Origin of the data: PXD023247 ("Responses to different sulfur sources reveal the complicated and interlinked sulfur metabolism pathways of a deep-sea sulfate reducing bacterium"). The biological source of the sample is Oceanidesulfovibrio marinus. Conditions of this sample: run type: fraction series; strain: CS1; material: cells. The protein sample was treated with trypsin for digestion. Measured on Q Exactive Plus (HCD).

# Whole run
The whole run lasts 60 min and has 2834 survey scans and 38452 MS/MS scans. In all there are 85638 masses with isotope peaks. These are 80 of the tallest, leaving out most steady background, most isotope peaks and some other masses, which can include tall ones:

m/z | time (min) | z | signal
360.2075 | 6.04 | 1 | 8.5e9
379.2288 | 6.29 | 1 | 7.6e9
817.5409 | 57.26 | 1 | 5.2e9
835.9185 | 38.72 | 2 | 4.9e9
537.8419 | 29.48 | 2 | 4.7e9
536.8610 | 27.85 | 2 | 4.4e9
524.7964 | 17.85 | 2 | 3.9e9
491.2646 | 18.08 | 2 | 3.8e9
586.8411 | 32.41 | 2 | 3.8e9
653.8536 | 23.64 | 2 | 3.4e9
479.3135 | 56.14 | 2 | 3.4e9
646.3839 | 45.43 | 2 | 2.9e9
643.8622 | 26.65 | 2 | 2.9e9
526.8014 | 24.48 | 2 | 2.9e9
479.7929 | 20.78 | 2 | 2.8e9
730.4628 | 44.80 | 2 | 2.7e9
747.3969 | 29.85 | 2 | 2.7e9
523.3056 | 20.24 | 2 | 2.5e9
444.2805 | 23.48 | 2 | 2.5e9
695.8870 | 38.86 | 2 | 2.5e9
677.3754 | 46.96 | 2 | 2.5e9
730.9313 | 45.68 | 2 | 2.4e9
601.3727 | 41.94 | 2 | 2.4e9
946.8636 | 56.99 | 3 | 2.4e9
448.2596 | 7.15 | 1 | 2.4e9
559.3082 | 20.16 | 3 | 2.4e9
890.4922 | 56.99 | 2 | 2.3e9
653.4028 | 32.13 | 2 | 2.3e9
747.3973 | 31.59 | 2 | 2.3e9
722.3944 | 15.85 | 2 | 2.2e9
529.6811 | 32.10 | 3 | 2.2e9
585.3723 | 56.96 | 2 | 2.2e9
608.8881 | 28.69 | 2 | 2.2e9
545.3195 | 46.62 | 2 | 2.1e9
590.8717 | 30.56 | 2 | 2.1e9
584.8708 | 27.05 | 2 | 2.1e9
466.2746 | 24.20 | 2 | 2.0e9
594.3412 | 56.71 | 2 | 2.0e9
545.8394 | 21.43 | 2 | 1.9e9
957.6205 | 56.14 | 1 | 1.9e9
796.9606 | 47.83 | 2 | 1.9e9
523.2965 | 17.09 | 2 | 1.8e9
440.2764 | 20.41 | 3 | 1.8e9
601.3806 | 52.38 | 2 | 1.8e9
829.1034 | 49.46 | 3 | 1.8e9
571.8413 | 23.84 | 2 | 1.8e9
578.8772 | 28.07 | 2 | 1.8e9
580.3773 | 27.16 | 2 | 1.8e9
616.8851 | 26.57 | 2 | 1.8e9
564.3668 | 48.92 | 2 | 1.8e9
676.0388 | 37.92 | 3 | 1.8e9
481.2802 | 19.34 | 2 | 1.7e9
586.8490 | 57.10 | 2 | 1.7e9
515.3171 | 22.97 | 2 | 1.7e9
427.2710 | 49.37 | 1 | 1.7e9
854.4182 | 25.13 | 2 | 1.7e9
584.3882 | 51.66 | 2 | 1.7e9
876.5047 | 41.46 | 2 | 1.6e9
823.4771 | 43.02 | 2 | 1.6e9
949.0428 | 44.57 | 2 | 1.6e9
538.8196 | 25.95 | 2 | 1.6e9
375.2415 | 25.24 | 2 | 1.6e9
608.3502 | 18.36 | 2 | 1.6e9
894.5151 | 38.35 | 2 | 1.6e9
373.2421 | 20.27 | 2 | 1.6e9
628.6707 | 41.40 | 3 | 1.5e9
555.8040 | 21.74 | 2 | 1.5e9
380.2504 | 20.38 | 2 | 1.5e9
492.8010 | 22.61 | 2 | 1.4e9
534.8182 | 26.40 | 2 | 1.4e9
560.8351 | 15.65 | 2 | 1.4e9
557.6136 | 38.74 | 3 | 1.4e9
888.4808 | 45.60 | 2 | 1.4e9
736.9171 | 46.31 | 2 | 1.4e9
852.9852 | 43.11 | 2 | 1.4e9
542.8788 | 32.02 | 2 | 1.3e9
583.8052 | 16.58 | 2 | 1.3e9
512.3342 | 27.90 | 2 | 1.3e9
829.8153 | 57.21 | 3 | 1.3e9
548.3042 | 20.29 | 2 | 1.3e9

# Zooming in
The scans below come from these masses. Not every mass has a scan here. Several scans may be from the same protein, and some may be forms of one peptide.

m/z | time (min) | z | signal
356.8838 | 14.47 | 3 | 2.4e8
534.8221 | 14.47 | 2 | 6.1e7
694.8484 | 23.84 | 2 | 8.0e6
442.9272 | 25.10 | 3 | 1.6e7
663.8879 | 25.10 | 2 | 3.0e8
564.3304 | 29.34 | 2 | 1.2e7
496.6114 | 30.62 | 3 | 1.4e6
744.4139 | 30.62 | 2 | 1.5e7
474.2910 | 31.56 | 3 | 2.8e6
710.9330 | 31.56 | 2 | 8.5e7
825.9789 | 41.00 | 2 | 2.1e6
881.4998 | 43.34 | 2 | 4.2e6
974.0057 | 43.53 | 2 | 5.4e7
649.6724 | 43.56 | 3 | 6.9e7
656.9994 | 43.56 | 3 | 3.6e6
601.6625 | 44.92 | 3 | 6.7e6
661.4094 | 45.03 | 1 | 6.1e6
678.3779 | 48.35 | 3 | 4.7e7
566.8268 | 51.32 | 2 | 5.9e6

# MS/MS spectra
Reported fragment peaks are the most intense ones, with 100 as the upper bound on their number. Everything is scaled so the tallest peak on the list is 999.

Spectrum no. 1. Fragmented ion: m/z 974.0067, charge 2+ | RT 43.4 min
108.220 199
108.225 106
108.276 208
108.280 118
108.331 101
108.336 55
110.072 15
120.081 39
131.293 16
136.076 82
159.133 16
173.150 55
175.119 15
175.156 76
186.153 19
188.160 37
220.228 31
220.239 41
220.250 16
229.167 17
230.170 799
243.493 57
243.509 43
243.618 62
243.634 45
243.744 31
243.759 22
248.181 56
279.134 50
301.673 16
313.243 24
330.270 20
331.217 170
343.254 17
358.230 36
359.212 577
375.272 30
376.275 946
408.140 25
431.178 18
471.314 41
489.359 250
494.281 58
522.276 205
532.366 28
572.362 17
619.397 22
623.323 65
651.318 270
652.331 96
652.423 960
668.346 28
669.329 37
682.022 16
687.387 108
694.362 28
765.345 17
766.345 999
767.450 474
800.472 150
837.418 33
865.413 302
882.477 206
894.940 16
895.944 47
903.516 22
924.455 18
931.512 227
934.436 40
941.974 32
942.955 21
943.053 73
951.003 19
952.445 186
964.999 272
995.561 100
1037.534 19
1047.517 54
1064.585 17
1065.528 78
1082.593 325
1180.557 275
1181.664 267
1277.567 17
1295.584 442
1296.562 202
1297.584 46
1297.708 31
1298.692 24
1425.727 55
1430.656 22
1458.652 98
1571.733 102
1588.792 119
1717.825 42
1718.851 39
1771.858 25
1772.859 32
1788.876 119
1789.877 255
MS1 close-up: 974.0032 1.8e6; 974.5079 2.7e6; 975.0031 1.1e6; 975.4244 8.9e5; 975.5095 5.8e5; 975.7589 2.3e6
Suggested sequence: (tmt)-EYEDVSIDDYLK(tmt)
Probability: 99%
Other contenders: none close
Protein: Uncharacterized protein (DQK91_02305, A0A6P1ZNH0)
Annotated peaks: 766.345 b4+, 652.423 y3+, 376.275 y1+, 230.170 intact tag, 359.212 b1+, 767.450 y4+, 1295.584 b9+, 1082.593 y7+, 865.413 b5+, 1180.557 b8+, 964.999 precursor-H2O++, 651.318 b3+, 1181.664 y8+, 489.359 y2+, 882.477 y5+, 522.276 b2+, 952.445 b6+, 331.217 a1+, 1588.792 y11+, 1571.733 b11+, 995.561 y6+, 1458.652 b10+, 136.076 imm Y, 1065.528 b7+, 623.323 a3+, 494.281 a2+, 1425.727 y10+, 1047.517 b7-H2O+, 934.436 b6-H2O+, 837.418 a5+, 408.140 int YED, 1430.656 a10+, 1037.534 a7+, 924.455 a6+, 431.178 int EDVS, 1064.585 y7-H2O+, 1277.567 b9-H2O+

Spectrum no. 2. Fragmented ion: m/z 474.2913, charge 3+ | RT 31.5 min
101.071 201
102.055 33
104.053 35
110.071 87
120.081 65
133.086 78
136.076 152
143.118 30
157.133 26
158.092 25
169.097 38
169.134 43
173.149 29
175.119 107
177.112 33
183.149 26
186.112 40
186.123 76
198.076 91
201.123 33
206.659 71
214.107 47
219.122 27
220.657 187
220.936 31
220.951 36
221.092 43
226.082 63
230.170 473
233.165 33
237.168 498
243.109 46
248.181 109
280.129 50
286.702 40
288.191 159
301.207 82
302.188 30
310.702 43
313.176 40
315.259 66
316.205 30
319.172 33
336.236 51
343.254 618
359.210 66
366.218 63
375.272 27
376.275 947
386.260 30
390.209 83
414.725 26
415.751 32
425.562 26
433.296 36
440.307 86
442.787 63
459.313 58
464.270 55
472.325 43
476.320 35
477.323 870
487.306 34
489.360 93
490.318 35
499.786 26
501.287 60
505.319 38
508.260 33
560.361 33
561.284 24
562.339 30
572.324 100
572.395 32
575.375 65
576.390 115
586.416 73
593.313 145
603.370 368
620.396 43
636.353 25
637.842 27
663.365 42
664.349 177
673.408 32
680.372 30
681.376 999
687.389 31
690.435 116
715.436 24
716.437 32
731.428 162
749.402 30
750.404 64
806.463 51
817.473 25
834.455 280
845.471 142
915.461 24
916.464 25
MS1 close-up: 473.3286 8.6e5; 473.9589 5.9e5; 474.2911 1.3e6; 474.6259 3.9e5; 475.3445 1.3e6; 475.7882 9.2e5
Suggested sequence: (tmt)-LPYQNVTK(tmt)
Probability: 99%
Other contenders: none close
Protein: pre-crRNA processing endonuclease (cas5c, A0ABX6NI09)
Annotated peaks: 376.275 y1+, 477.323 y2+, 343.254 b1+, 230.170 intact tag, 603.370 b3+, 101.071 imm Q, 731.428 b4+, 136.076 imm Y, 845.471 b5+, 690.435 y4+, 576.390 y3+, 440.307 b2+, 315.259 a1+, 575.375 a3+, 459.313 y2-H2O+, 673.408 y4-NH3+, 817.473 a5+
Looks chimeric with: (tmt)-AAEAIDDLASGR, 3+, precursor 473.25. Ions: 175.119 y1+, 319.172 y3+, 390.209 y4+, 501.287 b3+, 572.324 b4+, 915.461 b7+

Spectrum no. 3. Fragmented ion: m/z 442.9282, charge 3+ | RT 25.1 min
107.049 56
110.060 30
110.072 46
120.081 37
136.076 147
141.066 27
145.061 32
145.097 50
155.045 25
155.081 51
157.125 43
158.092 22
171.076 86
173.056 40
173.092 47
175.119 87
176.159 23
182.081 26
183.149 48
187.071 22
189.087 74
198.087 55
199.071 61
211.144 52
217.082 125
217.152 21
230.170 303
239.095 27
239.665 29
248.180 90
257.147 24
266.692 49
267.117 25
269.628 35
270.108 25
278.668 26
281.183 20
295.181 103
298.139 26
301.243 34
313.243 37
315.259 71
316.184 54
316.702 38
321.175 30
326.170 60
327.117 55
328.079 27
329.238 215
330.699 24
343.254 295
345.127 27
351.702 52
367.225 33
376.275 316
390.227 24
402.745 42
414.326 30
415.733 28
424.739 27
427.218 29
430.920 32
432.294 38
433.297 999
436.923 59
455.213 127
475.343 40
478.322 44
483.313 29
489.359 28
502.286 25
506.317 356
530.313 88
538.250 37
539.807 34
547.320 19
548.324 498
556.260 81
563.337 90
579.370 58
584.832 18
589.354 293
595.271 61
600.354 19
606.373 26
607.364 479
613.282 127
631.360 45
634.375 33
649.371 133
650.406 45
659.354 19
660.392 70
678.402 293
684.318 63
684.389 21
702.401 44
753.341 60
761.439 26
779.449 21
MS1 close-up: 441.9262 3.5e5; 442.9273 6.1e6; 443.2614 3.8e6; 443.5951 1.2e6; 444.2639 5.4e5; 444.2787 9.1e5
Suggested sequence: (tmt)-LYTATDGK(tmt)
Probability: 99%
Other contenders: none close
Protein: Cytochrome C (DQK91_17345, A0A6P1ZCN3)
Annotated peaks: 433.297 y2+, 548.324 y3+, 607.364 b3+, 506.317 b2+, 376.275 y1+, 230.170 intact tag, 343.254 b1+, 678.402 b4+, 589.354 b3-H2O+, 136.076 imm Y, 649.371 y4+, 217.082 int TD, 530.313 y3-H2O+, 189.087 int TD-CO, 315.259 a1+, 660.392 b4-H2O+, 199.071 int TD-H2O, 436.923 precursor-H2O+++, 579.370 a3+, 316.184 y4-H2O++, 351.702 y5-H2O++, 155.081 int TA-H2O, 145.097 int TA-CO, 173.092 int TA, 650.406 a4+, 631.360 y4-H2O+, 478.322 a2+, 702.401 y5-H2O+, 173.056 int DG, 145.061 int DG-CO, 761.439 b5-H2O+, 779.449 b5+, 217.152 y2++

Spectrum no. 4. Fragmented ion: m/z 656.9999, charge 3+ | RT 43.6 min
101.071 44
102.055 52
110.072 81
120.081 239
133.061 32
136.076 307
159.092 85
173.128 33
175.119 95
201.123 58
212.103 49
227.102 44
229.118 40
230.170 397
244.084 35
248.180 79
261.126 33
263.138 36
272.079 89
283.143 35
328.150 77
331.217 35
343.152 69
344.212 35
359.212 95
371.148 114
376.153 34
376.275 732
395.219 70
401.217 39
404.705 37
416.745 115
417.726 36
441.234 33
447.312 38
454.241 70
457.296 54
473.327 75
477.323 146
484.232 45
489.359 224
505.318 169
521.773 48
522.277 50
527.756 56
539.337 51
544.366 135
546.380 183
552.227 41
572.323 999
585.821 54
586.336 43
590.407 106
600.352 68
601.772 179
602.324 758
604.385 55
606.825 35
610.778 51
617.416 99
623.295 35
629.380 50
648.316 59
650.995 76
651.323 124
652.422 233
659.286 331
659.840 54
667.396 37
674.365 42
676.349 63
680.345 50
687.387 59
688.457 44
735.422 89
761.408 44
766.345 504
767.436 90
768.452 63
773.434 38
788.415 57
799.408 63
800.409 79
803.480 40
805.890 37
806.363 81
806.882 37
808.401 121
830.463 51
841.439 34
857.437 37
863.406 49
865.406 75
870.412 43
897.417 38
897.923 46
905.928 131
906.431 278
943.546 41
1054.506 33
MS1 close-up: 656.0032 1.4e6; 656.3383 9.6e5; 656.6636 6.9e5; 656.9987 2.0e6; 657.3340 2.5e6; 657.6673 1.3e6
Against scan 1, the neutral mass is about 21.98 Da heavier. The peaks in common include that scan's b1+, b2+, b3+, b4+, b5+, y1+, y2+ and y3+.
Suggested sequence: (tmt)-EYEDVSIDDYLK(tmt) with a sodium ion in place of a proton (+21.982 Da) (unlocalised)
Probability: 90%
Other contenders: none close
Protein: Uncharacterized protein (DQK91_02305, A0A6P1ZNH0)
Annotated peaks: 602.324 y8++, 376.275 y1+, 766.345 b4+, 230.170 intact tag, 136.076 imm Y, 652.422 y3+, 489.359 y2+, 651.323 b3+, 359.212 b1+, 650.995 precursor-H2O+++, 865.406 b5+, 659.840 y9++, 102.055 imm E, 522.277 b2+, 805.890 y11++, 331.217 a1+

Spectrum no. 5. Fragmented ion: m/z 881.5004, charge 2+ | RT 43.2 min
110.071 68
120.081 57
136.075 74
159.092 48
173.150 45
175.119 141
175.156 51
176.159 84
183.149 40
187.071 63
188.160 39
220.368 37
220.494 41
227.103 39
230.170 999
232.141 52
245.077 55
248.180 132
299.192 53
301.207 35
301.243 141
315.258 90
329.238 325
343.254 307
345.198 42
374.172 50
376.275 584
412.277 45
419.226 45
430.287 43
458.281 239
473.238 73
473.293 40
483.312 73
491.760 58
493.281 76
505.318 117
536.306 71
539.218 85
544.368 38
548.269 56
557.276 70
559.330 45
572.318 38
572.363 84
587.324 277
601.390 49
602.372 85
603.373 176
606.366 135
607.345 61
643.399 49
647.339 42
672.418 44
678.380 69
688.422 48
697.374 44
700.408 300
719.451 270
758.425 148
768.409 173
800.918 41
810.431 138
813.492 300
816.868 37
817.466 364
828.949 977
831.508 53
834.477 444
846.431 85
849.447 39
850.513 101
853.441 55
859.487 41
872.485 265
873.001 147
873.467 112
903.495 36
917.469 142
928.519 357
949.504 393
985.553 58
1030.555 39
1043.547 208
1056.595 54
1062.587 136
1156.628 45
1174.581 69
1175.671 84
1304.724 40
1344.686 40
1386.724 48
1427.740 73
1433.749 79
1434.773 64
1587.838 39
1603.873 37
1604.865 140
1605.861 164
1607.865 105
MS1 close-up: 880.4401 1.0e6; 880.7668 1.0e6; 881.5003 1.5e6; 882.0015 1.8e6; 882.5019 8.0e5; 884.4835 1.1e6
Suggested sequence: (tmt)-VEELLN(deam)DITEK(tmt)
Probability: 99%
Other contenders: none close
Protein: Polyhydroxyalkanoate synthesis regulator phasin (DQK91_20565, A0A6P1ZA79)
Annotated peaks: 230.170 intact tag, 376.275 y1+, 834.477 y5+, 949.504 y6+, 928.519 b6+, 329.238 b1+, 700.408 b4+, 813.492 b5+, 587.324 b3+, 719.451 y4+, 872.485 precursor-H2O++, 458.281 b2+, 1043.547 b7+, 301.243 a1+, 1062.587 y7+, 606.366 y3+, 505.318 y2+, 1175.671 y8+, 1433.749 y10+, 1386.724 b10+, 559.330 a3+, 1156.628 b8+, 430.287 a2+, 1304.724 y9+

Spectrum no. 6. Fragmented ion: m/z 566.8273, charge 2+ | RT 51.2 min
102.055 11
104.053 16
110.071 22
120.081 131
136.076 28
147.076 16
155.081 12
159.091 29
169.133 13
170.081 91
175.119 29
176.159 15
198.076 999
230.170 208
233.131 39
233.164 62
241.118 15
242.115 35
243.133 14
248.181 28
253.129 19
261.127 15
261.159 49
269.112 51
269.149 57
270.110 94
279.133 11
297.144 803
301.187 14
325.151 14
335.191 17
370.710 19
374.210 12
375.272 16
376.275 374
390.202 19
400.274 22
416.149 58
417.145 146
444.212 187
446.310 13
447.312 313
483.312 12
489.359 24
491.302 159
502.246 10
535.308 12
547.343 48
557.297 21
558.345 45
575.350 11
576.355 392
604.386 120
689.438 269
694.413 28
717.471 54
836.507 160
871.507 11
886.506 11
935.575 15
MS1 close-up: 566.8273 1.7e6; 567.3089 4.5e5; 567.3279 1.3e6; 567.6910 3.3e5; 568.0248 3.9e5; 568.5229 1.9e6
Suggested sequence: unidentified

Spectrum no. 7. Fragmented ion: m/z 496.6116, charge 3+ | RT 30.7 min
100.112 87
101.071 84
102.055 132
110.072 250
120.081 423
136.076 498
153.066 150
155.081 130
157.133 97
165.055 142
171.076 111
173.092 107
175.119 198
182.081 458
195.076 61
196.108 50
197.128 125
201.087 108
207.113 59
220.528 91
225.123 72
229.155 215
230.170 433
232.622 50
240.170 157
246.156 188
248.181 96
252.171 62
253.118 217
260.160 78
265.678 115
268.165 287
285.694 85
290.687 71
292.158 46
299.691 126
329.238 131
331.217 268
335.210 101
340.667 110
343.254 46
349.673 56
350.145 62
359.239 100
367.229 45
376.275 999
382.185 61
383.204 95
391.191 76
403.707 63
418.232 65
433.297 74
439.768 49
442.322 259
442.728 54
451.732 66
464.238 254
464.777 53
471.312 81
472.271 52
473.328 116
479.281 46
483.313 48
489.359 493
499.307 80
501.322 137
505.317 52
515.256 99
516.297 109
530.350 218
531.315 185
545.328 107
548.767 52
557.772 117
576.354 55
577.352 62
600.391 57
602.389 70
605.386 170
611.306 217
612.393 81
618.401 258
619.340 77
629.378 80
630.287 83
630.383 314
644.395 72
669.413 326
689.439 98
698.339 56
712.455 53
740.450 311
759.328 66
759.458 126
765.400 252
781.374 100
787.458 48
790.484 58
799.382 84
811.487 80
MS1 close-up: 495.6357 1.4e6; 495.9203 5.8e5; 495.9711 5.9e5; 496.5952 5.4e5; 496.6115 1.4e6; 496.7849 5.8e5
Suggested sequence: (tmt)-SM(ox)FSTAELK(tmt)
Probability: 99%
Other contenders: none close
Protein: Uncharacterized protein (DQK91_02305, A0A6P1ZNH0)
Annotated peaks: 376.275 y1+, 489.359 y2+, 230.170 intact tag, 120.081 imm F, 618.401 y3+, 464.238 b2+, 611.306 b3+, 102.055 imm E, 781.374 b5-H2O+, 689.439 y4+, 799.382 b5+, 790.484 y5+, 600.391 y3-H2O+, 698.339 b4+
Looks chimeric with: (tmt)-VLYPGLPDHPGHDIAR, 4+, precursor 497.27. Ions: 175.119 y1+, 246.156 y2+, 359.239 y3+, 442.322 b2+, 605.386 b3+, 759.458 b5+, 765.400 y7+

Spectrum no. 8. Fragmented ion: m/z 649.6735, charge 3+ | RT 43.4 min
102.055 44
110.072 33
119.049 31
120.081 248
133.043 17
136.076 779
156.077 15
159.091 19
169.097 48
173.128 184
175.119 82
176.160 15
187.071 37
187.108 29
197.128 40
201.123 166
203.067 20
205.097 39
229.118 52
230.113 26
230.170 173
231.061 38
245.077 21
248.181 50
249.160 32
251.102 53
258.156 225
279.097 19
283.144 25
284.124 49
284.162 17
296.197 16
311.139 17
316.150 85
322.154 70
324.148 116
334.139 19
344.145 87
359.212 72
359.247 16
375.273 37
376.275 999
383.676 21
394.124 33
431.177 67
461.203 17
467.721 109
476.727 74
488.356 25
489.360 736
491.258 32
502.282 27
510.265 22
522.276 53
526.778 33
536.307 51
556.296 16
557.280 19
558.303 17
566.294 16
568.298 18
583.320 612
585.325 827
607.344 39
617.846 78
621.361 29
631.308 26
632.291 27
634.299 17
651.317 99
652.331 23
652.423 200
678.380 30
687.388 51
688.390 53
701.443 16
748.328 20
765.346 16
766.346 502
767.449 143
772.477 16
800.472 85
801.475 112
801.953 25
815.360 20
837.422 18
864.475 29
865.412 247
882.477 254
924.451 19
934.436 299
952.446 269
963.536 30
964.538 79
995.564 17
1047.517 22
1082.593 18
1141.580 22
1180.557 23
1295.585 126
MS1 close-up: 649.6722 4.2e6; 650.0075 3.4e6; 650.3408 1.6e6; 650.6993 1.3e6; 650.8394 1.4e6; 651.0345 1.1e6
Same neutral mass as scan 1, in a different charge state and at about the same time. The peaks in common include that scan's b9+, y1+, y2+, y3+, y4+, y5+, y6+ and y7+.
Suggested sequence: (tmt)-EYEDVSIDDYLK(tmt)
Probability: 99%
Other contenders: none close
Protein: Uncharacterized protein (DQK91_02305, A0A6P1ZNH0)
Annotated peaks: 376.275 y1+, 136.076 imm Y, 489.360 y2+, 766.346 b4+, 934.436 b6-H2O+, 952.446 b6+, 882.477 y5+, 865.412 b5+, 652.423 y3+, 173.128 int SI-CO, 230.170 intact tag, 201.123 int SI, 767.449 y4+, 1295.585 b9+, 651.317 b3+, 344.145 int EDV, 316.150 int SID, 359.212 b1+, 431.177 int EDVS, 251.102 int DY-CO, 522.276 b2+, 229.118 int ID, 169.097 int VS-H2O, 102.055 imm E, 231.061 int DD, 394.124 int DDY, 187.108 int VS, 1180.557 b8+, 1047.517 b7-H2O+, 245.077 int ED, 203.067 int DD-CO, 748.328 b4-H2O+, 279.097 int DY, 924.451 a6+, 837.422 a5+, 1082.593 y7+, 995.564 y6+, 359.247 y1-NH3+

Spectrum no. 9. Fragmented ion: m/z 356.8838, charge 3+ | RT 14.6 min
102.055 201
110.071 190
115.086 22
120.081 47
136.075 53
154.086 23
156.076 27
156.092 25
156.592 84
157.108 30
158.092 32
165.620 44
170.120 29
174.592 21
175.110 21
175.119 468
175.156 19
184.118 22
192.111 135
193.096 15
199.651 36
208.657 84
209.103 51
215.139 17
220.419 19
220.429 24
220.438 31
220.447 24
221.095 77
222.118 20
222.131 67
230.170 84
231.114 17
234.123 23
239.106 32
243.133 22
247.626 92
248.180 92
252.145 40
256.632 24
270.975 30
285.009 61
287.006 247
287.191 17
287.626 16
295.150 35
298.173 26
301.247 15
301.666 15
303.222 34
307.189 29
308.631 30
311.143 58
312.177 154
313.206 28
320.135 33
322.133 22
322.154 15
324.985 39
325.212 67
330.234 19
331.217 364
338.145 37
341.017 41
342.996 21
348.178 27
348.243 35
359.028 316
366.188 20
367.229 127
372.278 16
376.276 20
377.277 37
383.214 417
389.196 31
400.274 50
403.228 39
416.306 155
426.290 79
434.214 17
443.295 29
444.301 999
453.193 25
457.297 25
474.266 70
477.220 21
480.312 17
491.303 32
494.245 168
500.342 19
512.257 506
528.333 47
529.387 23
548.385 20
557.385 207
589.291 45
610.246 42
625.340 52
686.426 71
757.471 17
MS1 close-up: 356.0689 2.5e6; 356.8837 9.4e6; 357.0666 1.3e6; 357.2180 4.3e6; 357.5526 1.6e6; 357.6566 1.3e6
Suggested sequence: (tmt)-TIIEAHR
Probability: 99%
Other contenders: none close
Protein: Uncharacterized protein (DQK91_02305, A0A6P1ZNH0)
Annotated peaks: 444.301 b2+, 512.257 y4+, 175.119 y1+, 383.214 y3+, 331.217 b1+, 557.385 b3+, 102.055 imm E, 110.071 imm H, 494.245 y4-H2O+, 416.306 a2+, 312.177 y2+, 192.111 y3++, 247.626 y4-H2O++, 156.592 y2++, 230.170 intact tag, 426.290 b2-H2O+, 686.426 b4+, 625.340 y5+, 209.103 int AH, 338.145 int EAH, 295.150 y2-NH3+, 303.222 a1+, 320.135 int EAH-H2O, 158.092 y1-NH3+, 157.108 y1-H2O+, 256.632 y4++, 529.387 a3+, 243.133 int IE, 366.188 y3-NH3+, 757.471 b5+, 215.139 int IE-CO

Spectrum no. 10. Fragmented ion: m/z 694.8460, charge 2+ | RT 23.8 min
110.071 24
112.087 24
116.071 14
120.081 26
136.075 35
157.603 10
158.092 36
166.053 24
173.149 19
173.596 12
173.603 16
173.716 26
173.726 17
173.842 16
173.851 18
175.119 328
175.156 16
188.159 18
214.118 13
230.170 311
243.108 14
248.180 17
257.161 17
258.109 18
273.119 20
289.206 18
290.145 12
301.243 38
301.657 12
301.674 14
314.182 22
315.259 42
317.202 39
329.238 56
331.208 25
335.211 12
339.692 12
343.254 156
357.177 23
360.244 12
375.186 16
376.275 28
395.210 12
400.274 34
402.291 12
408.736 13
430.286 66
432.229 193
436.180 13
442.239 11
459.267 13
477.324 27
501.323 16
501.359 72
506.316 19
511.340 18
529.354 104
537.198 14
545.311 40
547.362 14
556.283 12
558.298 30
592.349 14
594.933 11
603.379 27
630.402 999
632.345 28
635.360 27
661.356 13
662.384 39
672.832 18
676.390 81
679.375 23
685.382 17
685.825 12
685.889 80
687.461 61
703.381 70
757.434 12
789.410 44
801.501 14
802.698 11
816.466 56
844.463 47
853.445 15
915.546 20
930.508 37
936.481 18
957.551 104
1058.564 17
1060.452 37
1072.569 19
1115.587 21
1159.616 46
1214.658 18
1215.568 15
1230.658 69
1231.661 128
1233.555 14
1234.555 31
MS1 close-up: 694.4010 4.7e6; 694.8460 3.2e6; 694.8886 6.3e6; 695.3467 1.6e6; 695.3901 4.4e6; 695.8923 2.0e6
Suggested sequence: (tmt)-VATC(cam)QFYDR
Probability: 99%
Other contenders: none close
Protein: histidine kinase (DQK91_01420, A0A6P1ZMP9)
Annotated peaks: 175.119 y1+, 230.170 intact tag, 329.238 b1+, 789.410 b5+, 301.243 a1+, 1060.452 y8+, 158.092 y1-NH3+, 136.075 imm Y, 400.274 b2+, 120.081 imm F, 112.087 imm R-NH3, 273.119 y2-NH3+, 936.481 b6+, 501.323 b3+, 661.356 b4+, 436.180 y3-NH3+, 290.145 y2+

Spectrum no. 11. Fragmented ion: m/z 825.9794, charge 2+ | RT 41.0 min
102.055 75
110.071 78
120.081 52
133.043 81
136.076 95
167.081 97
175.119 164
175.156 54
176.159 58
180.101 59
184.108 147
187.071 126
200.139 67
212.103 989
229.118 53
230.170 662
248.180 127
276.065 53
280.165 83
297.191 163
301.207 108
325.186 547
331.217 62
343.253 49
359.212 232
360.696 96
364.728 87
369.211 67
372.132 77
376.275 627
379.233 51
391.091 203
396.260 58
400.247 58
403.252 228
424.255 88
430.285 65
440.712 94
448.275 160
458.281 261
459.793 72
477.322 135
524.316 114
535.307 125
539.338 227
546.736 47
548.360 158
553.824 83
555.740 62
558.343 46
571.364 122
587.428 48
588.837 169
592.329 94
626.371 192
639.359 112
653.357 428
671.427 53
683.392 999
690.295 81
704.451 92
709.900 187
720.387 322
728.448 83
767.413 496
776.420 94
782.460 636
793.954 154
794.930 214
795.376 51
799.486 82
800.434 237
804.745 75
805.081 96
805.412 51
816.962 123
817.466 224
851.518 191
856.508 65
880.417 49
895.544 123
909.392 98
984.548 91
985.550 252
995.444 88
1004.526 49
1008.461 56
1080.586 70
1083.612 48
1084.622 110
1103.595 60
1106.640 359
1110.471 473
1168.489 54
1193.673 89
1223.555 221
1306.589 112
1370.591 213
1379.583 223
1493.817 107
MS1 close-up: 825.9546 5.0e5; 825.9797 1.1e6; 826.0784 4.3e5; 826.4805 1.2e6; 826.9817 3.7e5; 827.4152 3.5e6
Suggested sequence: (tmt)-EVLNDFGVATK(tmt)
Probability: 99%
Other contenders: none close
Protein: Polyhydroxyalkanoate synthesis regulator phasin (DQK91_20565, A0A6P1ZA79)
Annotated peaks: 230.170 intact tag, 376.275 y1+, 458.281 b2+, 800.434 b5+, 359.212 b1+, 817.466 precursor-NH3++, 851.518 y6+, 548.360 y3+, 477.322 y2+, 571.364 b3+, 704.451 y5+, 1193.673 y9+, 102.055 imm E, 1080.586 y8+, 430.285 a2+, 331.217 a1+, 1103.595 b8+, 120.081 imm F, 1004.526 b7+
Looks chimeric with: (tmt)-AFSGQC(cam)DDLM(ox)PNIVGSYK(tmt), 3+, precursor 826.08. Ions: 448.275 b2+, 535.307 b3+, 539.338 y2+, 592.329 b4+, 626.371 y3+, 683.392 y4+, 720.387 b5+, 782.460 y5+, 880.417 b6+, 895.544 y6+, 995.444 b7+, 1106.640 y8+, 1110.471 b8+, 1223.555 b9+, 1370.591 b10+

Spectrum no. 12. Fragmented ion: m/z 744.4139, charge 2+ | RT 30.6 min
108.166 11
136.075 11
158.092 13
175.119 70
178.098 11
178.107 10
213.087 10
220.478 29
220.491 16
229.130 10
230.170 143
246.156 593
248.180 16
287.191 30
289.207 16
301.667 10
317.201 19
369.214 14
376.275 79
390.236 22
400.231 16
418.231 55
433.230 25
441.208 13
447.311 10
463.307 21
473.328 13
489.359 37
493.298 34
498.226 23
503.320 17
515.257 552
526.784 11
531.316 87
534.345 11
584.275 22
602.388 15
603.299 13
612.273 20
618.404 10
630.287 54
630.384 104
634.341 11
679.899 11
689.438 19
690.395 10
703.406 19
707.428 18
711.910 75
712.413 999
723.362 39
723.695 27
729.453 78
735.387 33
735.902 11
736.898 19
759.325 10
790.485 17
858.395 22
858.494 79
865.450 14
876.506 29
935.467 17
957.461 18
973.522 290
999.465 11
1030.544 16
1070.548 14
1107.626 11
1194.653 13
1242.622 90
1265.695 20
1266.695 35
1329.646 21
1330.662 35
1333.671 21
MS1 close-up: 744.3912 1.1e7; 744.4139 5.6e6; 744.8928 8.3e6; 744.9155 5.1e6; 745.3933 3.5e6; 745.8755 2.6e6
The same neutral mass as scan 7, in a different charge state and at about the same time. Recurring here: scan 7's y1+, y2+, y3+, y4+ and y5+.
Suggested sequence: (tmt)-SM(ox)FSTAELK(tmt)
Probability: 90%
Other contenders: none close
Protein: Uncharacterized protein (DQK91_02305, A0A6P1ZNH0)
Annotated peaks: 712.413 precursor-CH4SO++, 230.170 intact tag, 376.275 y1+, 489.359 y2+, 735.387 b5-CH4SO+, 689.438 y4+, 317.201 b1+, 790.485 y5+, 935.467 b7-CH4SO+, 289.207 a1+, 634.341 b4-CH4SO+, 735.902 precursor-NH3++, 999.465 b7+, 1107.626 y8-CH4SO+, 618.404 y3+

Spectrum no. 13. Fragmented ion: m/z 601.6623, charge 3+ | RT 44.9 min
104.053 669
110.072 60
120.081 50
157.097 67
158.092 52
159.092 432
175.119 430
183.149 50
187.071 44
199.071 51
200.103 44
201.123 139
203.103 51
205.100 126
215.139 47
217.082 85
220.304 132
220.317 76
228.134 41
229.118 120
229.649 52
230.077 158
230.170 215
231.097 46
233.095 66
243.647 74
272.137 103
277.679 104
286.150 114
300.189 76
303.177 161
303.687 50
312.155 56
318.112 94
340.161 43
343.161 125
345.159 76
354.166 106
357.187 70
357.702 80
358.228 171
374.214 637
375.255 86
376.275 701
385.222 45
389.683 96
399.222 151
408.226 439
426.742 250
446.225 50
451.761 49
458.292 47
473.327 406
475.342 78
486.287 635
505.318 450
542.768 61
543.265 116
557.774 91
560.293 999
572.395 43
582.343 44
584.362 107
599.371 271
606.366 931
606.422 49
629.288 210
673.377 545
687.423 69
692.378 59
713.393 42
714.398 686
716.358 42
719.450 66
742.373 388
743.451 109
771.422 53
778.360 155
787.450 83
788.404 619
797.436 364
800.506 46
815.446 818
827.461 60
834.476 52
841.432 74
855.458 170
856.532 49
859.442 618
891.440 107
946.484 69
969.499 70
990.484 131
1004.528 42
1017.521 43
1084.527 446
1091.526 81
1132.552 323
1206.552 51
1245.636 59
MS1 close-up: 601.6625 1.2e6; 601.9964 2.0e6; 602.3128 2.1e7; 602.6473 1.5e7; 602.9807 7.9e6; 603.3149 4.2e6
Relative to scan 5, the neutral mass is about 40.98 Da heavier. The peaks in common include scan 5's y1+, y2+, y3+, y4+ and y5+. Moved by the same mass: that scan's b6+ to 969.499 (b8+ here), b7+ to 1084.527 (b9+ here).
Suggested sequence: DRVEELLNDITEK(tmt)
Probability: 99%
Other contenders: none close
Protein: Polyhydroxyalkanoate synthesis regulator phasin (DQK91_20565, A0A6P1ZA79)
Annotated peaks: 606.366 y3+, 376.275 y1+, 505.318 y2+, 1084.527 b9+, 742.373 b6+, 230.170 intact tag, 629.288 b5+, 855.458 b7+, 343.161 int LND, 272.137 b2+, 969.499 b8+, 719.450 y4+, 542.768 b9++, 827.461 a7+, 834.476 y5+, 303.687 y3++, 385.222 int RVE

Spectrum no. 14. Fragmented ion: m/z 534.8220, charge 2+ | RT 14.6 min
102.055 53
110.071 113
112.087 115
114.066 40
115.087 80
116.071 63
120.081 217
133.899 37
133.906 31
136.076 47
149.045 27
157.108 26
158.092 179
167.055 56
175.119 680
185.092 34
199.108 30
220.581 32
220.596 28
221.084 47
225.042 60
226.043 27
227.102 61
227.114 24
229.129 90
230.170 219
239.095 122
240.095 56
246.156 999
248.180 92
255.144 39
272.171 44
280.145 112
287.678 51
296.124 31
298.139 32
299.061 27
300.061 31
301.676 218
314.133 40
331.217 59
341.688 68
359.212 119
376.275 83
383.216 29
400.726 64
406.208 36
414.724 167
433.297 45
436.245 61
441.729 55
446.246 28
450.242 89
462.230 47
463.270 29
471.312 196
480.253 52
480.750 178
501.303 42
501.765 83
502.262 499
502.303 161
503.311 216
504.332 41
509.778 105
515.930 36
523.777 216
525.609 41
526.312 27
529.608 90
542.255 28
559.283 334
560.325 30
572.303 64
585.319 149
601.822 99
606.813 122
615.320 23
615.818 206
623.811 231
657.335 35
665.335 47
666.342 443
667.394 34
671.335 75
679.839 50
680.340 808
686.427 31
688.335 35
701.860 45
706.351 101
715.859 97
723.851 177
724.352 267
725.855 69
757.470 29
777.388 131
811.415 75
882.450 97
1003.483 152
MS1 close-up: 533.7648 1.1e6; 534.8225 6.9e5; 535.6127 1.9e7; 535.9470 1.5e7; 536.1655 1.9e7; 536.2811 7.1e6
The same neutral mass as scan 9, in a different charge state and at about the same time. The peaks in common include scan 9's b1+, b4+, b5+, y1+ and y3+.
Suggested sequence: (tmt)-TIIEAHR
Probability: 85%
Other contenders: none close
Protein: Uncharacterized protein (DQK91_02305, A0A6P1ZNH0)
Annotated peaks: 175.119 y1+, 230.170 intact tag, 158.092 y1-NH3+, 112.087 imm R-NH3, 110.071 imm H, 331.217 b1+, 102.055 imm E, 686.427 b4+, 383.216 y3+, 757.470 b5+, 526.312 precursor-NH3++, 157.108 y1-H2O+
Looks chimeric with: (tmt)-ESRPEAFPSEAR, 3+, precursor 535.61. Ions: 246.156 y2+, 446.246 b2+, 462.230 y4+, 559.283 y5+, 706.351 y6+, 777.388 y7+, 1003.483 y9+

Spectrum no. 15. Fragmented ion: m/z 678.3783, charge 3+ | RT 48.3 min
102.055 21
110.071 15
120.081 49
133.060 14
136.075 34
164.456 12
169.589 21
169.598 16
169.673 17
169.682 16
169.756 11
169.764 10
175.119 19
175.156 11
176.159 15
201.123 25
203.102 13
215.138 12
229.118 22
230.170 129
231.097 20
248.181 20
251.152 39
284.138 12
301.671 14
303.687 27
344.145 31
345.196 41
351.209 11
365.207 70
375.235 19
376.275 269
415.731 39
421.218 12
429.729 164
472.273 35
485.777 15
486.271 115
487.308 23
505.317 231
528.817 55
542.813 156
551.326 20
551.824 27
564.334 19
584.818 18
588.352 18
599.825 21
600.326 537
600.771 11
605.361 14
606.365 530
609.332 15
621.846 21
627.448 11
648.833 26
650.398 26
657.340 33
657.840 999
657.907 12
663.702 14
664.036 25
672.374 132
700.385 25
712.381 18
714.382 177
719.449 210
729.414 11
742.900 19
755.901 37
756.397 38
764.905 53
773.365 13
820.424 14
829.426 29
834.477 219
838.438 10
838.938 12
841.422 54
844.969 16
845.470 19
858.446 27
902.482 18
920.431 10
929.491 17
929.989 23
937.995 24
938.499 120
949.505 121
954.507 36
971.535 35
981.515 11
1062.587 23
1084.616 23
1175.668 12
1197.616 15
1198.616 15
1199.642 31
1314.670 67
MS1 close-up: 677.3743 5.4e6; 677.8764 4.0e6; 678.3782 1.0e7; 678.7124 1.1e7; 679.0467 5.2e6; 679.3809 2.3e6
Relative to scan 13, this peptide measures about 230.15 Da heavier. The peaks in common include that scan's y1+, y2+, y3+, y3++, y4+ and y5+. Moved by the same mass, divided by the ion's charge: scan 13's b8+ to 1199.642, b9+ to 1314.670, b9++ to 657.840.
Suggested sequence: (tmt)-DRVEELLN(deam)DITEK(tmt)
Probability: 99%
Other contenders: none close
Protein: Polyhydroxyalkanoate synthesis regulator phasin (DQK91_20565, A0A6P1ZA79)
Annotated peaks: 657.840 b9++, 600.326 b8++, 606.365 y3+, 376.275 y1+, 505.317 y2+, 834.477 y5+, 719.449 y4+, 714.382 b10++, 429.729 b5++, 542.813 b7++, 672.374 precursor-H2O+++, 230.170 intact tag, 949.505 y6+, 486.271 b6++, 365.207 b4++, 1314.670 b9+, 841.422 b5-NH3+, 764.905 b11++, 345.196 b1+, 251.152 b2++, 756.397 b11-NH3++, 755.901 b11-H2O++, 954.507 b6-NH3+, 971.535 b6+, 344.145 int LN(deam)D, 1199.642 b8+, 829.426 b12++, 303.687 y3++, 858.446 b5+, 648.833 b9-H2O++, 201.123 int VE-CO, 1084.616 b7+, 487.308 y2-H2O+, 1062.587 y7+, 229.118 int VE, 102.055 imm E, 231.097 int TE, 845.470 y12++ M+1, 712.381 b4-NH3+, 588.352 y3-H2O+, 844.969 y12++, 820.424 b12-H2O++, 203.102 int TE-CO, 1175.668 y8+, 421.218 b5-NH3++, 215.138 int IT, 729.414 b4+

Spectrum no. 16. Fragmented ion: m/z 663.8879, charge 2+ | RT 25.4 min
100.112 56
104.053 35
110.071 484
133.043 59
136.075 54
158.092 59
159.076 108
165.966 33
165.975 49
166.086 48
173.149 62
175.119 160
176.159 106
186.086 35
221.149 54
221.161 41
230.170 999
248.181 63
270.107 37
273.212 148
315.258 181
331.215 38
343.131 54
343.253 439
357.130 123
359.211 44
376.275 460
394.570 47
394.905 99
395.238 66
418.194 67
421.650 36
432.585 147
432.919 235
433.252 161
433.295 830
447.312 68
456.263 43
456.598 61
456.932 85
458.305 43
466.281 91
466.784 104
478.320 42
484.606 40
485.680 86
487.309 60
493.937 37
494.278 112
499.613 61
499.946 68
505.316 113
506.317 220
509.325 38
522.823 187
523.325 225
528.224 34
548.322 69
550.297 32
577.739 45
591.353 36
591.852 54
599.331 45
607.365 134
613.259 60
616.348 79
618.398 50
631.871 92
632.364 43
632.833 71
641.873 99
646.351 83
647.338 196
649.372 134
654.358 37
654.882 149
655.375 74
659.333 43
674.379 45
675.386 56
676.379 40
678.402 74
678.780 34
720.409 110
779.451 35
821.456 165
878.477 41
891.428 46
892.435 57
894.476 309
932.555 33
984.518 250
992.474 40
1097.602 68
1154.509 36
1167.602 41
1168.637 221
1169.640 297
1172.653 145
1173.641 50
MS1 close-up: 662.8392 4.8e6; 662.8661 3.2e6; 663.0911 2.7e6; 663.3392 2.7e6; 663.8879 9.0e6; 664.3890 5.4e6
The same neutral mass as scan 3, in a different charge state and at about the same time. Shared peaks include that scan's b2+, b3+, b4+, b5+, y1+, y2+, y3+ and y4+.
Suggested sequence: (tmt)-LYTATDGK(tmt)
Probability: 99%
Other contenders: none close
Protein: Cytochrome C (DQK91_17345, A0A6P1ZCN3)
Annotated peaks: 230.170 intact tag, 433.295 y2+, 376.275 y1+, 343.253 b1+, 894.476 b6+, 984.518 y7+, 506.317 b2+, 315.258 a1+, 821.456 y6+, 654.882 precursor-H2O++, 607.365 b3+, 649.372 y4+, 720.409 y5+, 655.375 precursor-NH3++, 678.402 b4+, 548.322 y3+, 136.075 imm Y, 478.320 a2+, 779.451 b5+

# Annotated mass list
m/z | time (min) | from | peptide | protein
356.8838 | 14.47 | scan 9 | (tmt)-TIIEAHR | Uncharacterized protein (A0A6P1ZNH0)
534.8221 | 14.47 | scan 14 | (tmt)-TIIEAHR | Uncharacterized protein (A0A6P1ZNH0)
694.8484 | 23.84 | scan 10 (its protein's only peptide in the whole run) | (tmt)-VATC(cam)QFYDR | histidine kinase (A0A6P1ZMP9) (rests on one peptide)
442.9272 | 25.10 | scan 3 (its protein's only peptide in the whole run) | (tmt)-LYTATDGK(tmt) | Cytochrome C (A0A6P1ZCN3) (rests on one peptide)
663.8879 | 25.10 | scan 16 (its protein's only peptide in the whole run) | (tmt)-LYTATDGK(tmt) | Cytochrome C (A0A6P1ZCN3) (rests on one peptide)
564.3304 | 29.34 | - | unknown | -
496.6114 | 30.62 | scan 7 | (tmt)-SM(ox)FSTAELK(tmt) | Uncharacterized protein (A0A6P1ZNH0)
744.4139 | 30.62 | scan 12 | (tmt)-SM(ox)FSTAELK(tmt) | Uncharacterized protein (A0A6P1ZNH0)
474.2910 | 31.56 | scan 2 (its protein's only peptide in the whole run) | (tmt)-LPYQNVTK(tmt) | cas5c (rests on one peptide)
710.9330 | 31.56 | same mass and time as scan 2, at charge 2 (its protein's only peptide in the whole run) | (tmt)-LPYQNVTK(tmt) | cas5c (rests on one peptide)
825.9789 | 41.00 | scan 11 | (tmt)-EVLNDFGVATK(tmt) | Polyhydroxyalkanoate synthesis regulator phasin (A0A6P1ZA79)
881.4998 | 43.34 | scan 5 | (tmt)-VEELLN(deam)DITEK(tmt) | Polyhydroxyalkanoate synthesis regulator phasin (A0A6P1ZA79)
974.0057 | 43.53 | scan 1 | (tmt)-EYEDVSIDDYLK(tmt) | Uncharacterized protein (A0A6P1ZNH0)
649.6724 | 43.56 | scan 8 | (tmt)-EYEDVSIDDYLK(tmt) | Uncharacterized protein (A0A6P1ZNH0)
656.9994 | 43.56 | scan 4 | (tmt)-EYEDVSIDDYLK(tmt), carrying a sodium ion in place of a proton (+21.982 Da) at an undetermined site | Uncharacterized protein (A0A6P1ZNH0)
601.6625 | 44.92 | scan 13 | DRVEELLNDITEK(tmt) | Polyhydroxyalkanoate synthesis regulator phasin (A0A6P1ZA79)
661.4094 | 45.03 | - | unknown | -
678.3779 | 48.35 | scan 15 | (tmt)-DRVEELLN(deam)DITEK(tmt) | Polyhydroxyalkanoate synthesis regulator phasin (A0A6P1ZA79)
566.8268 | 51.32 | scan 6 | unknown | -

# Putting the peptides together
- Scans 1, 4, 7, 8, 9, 12 and 14: 3 peptides of Uncharacterized protein (DQK91_02305, A0A6P1ZNH0). These scans cover residues 47-62 and 127-138 of its 140 residues.
- Scans 5, 11, 13 and 15: 3 peptides of Polyhydroxyalkanoate synthesis regulator phasin (DQK91_20565, A0A6P1ZA79). These scans cover residues 19-31 and 67-77 of its 94 residues.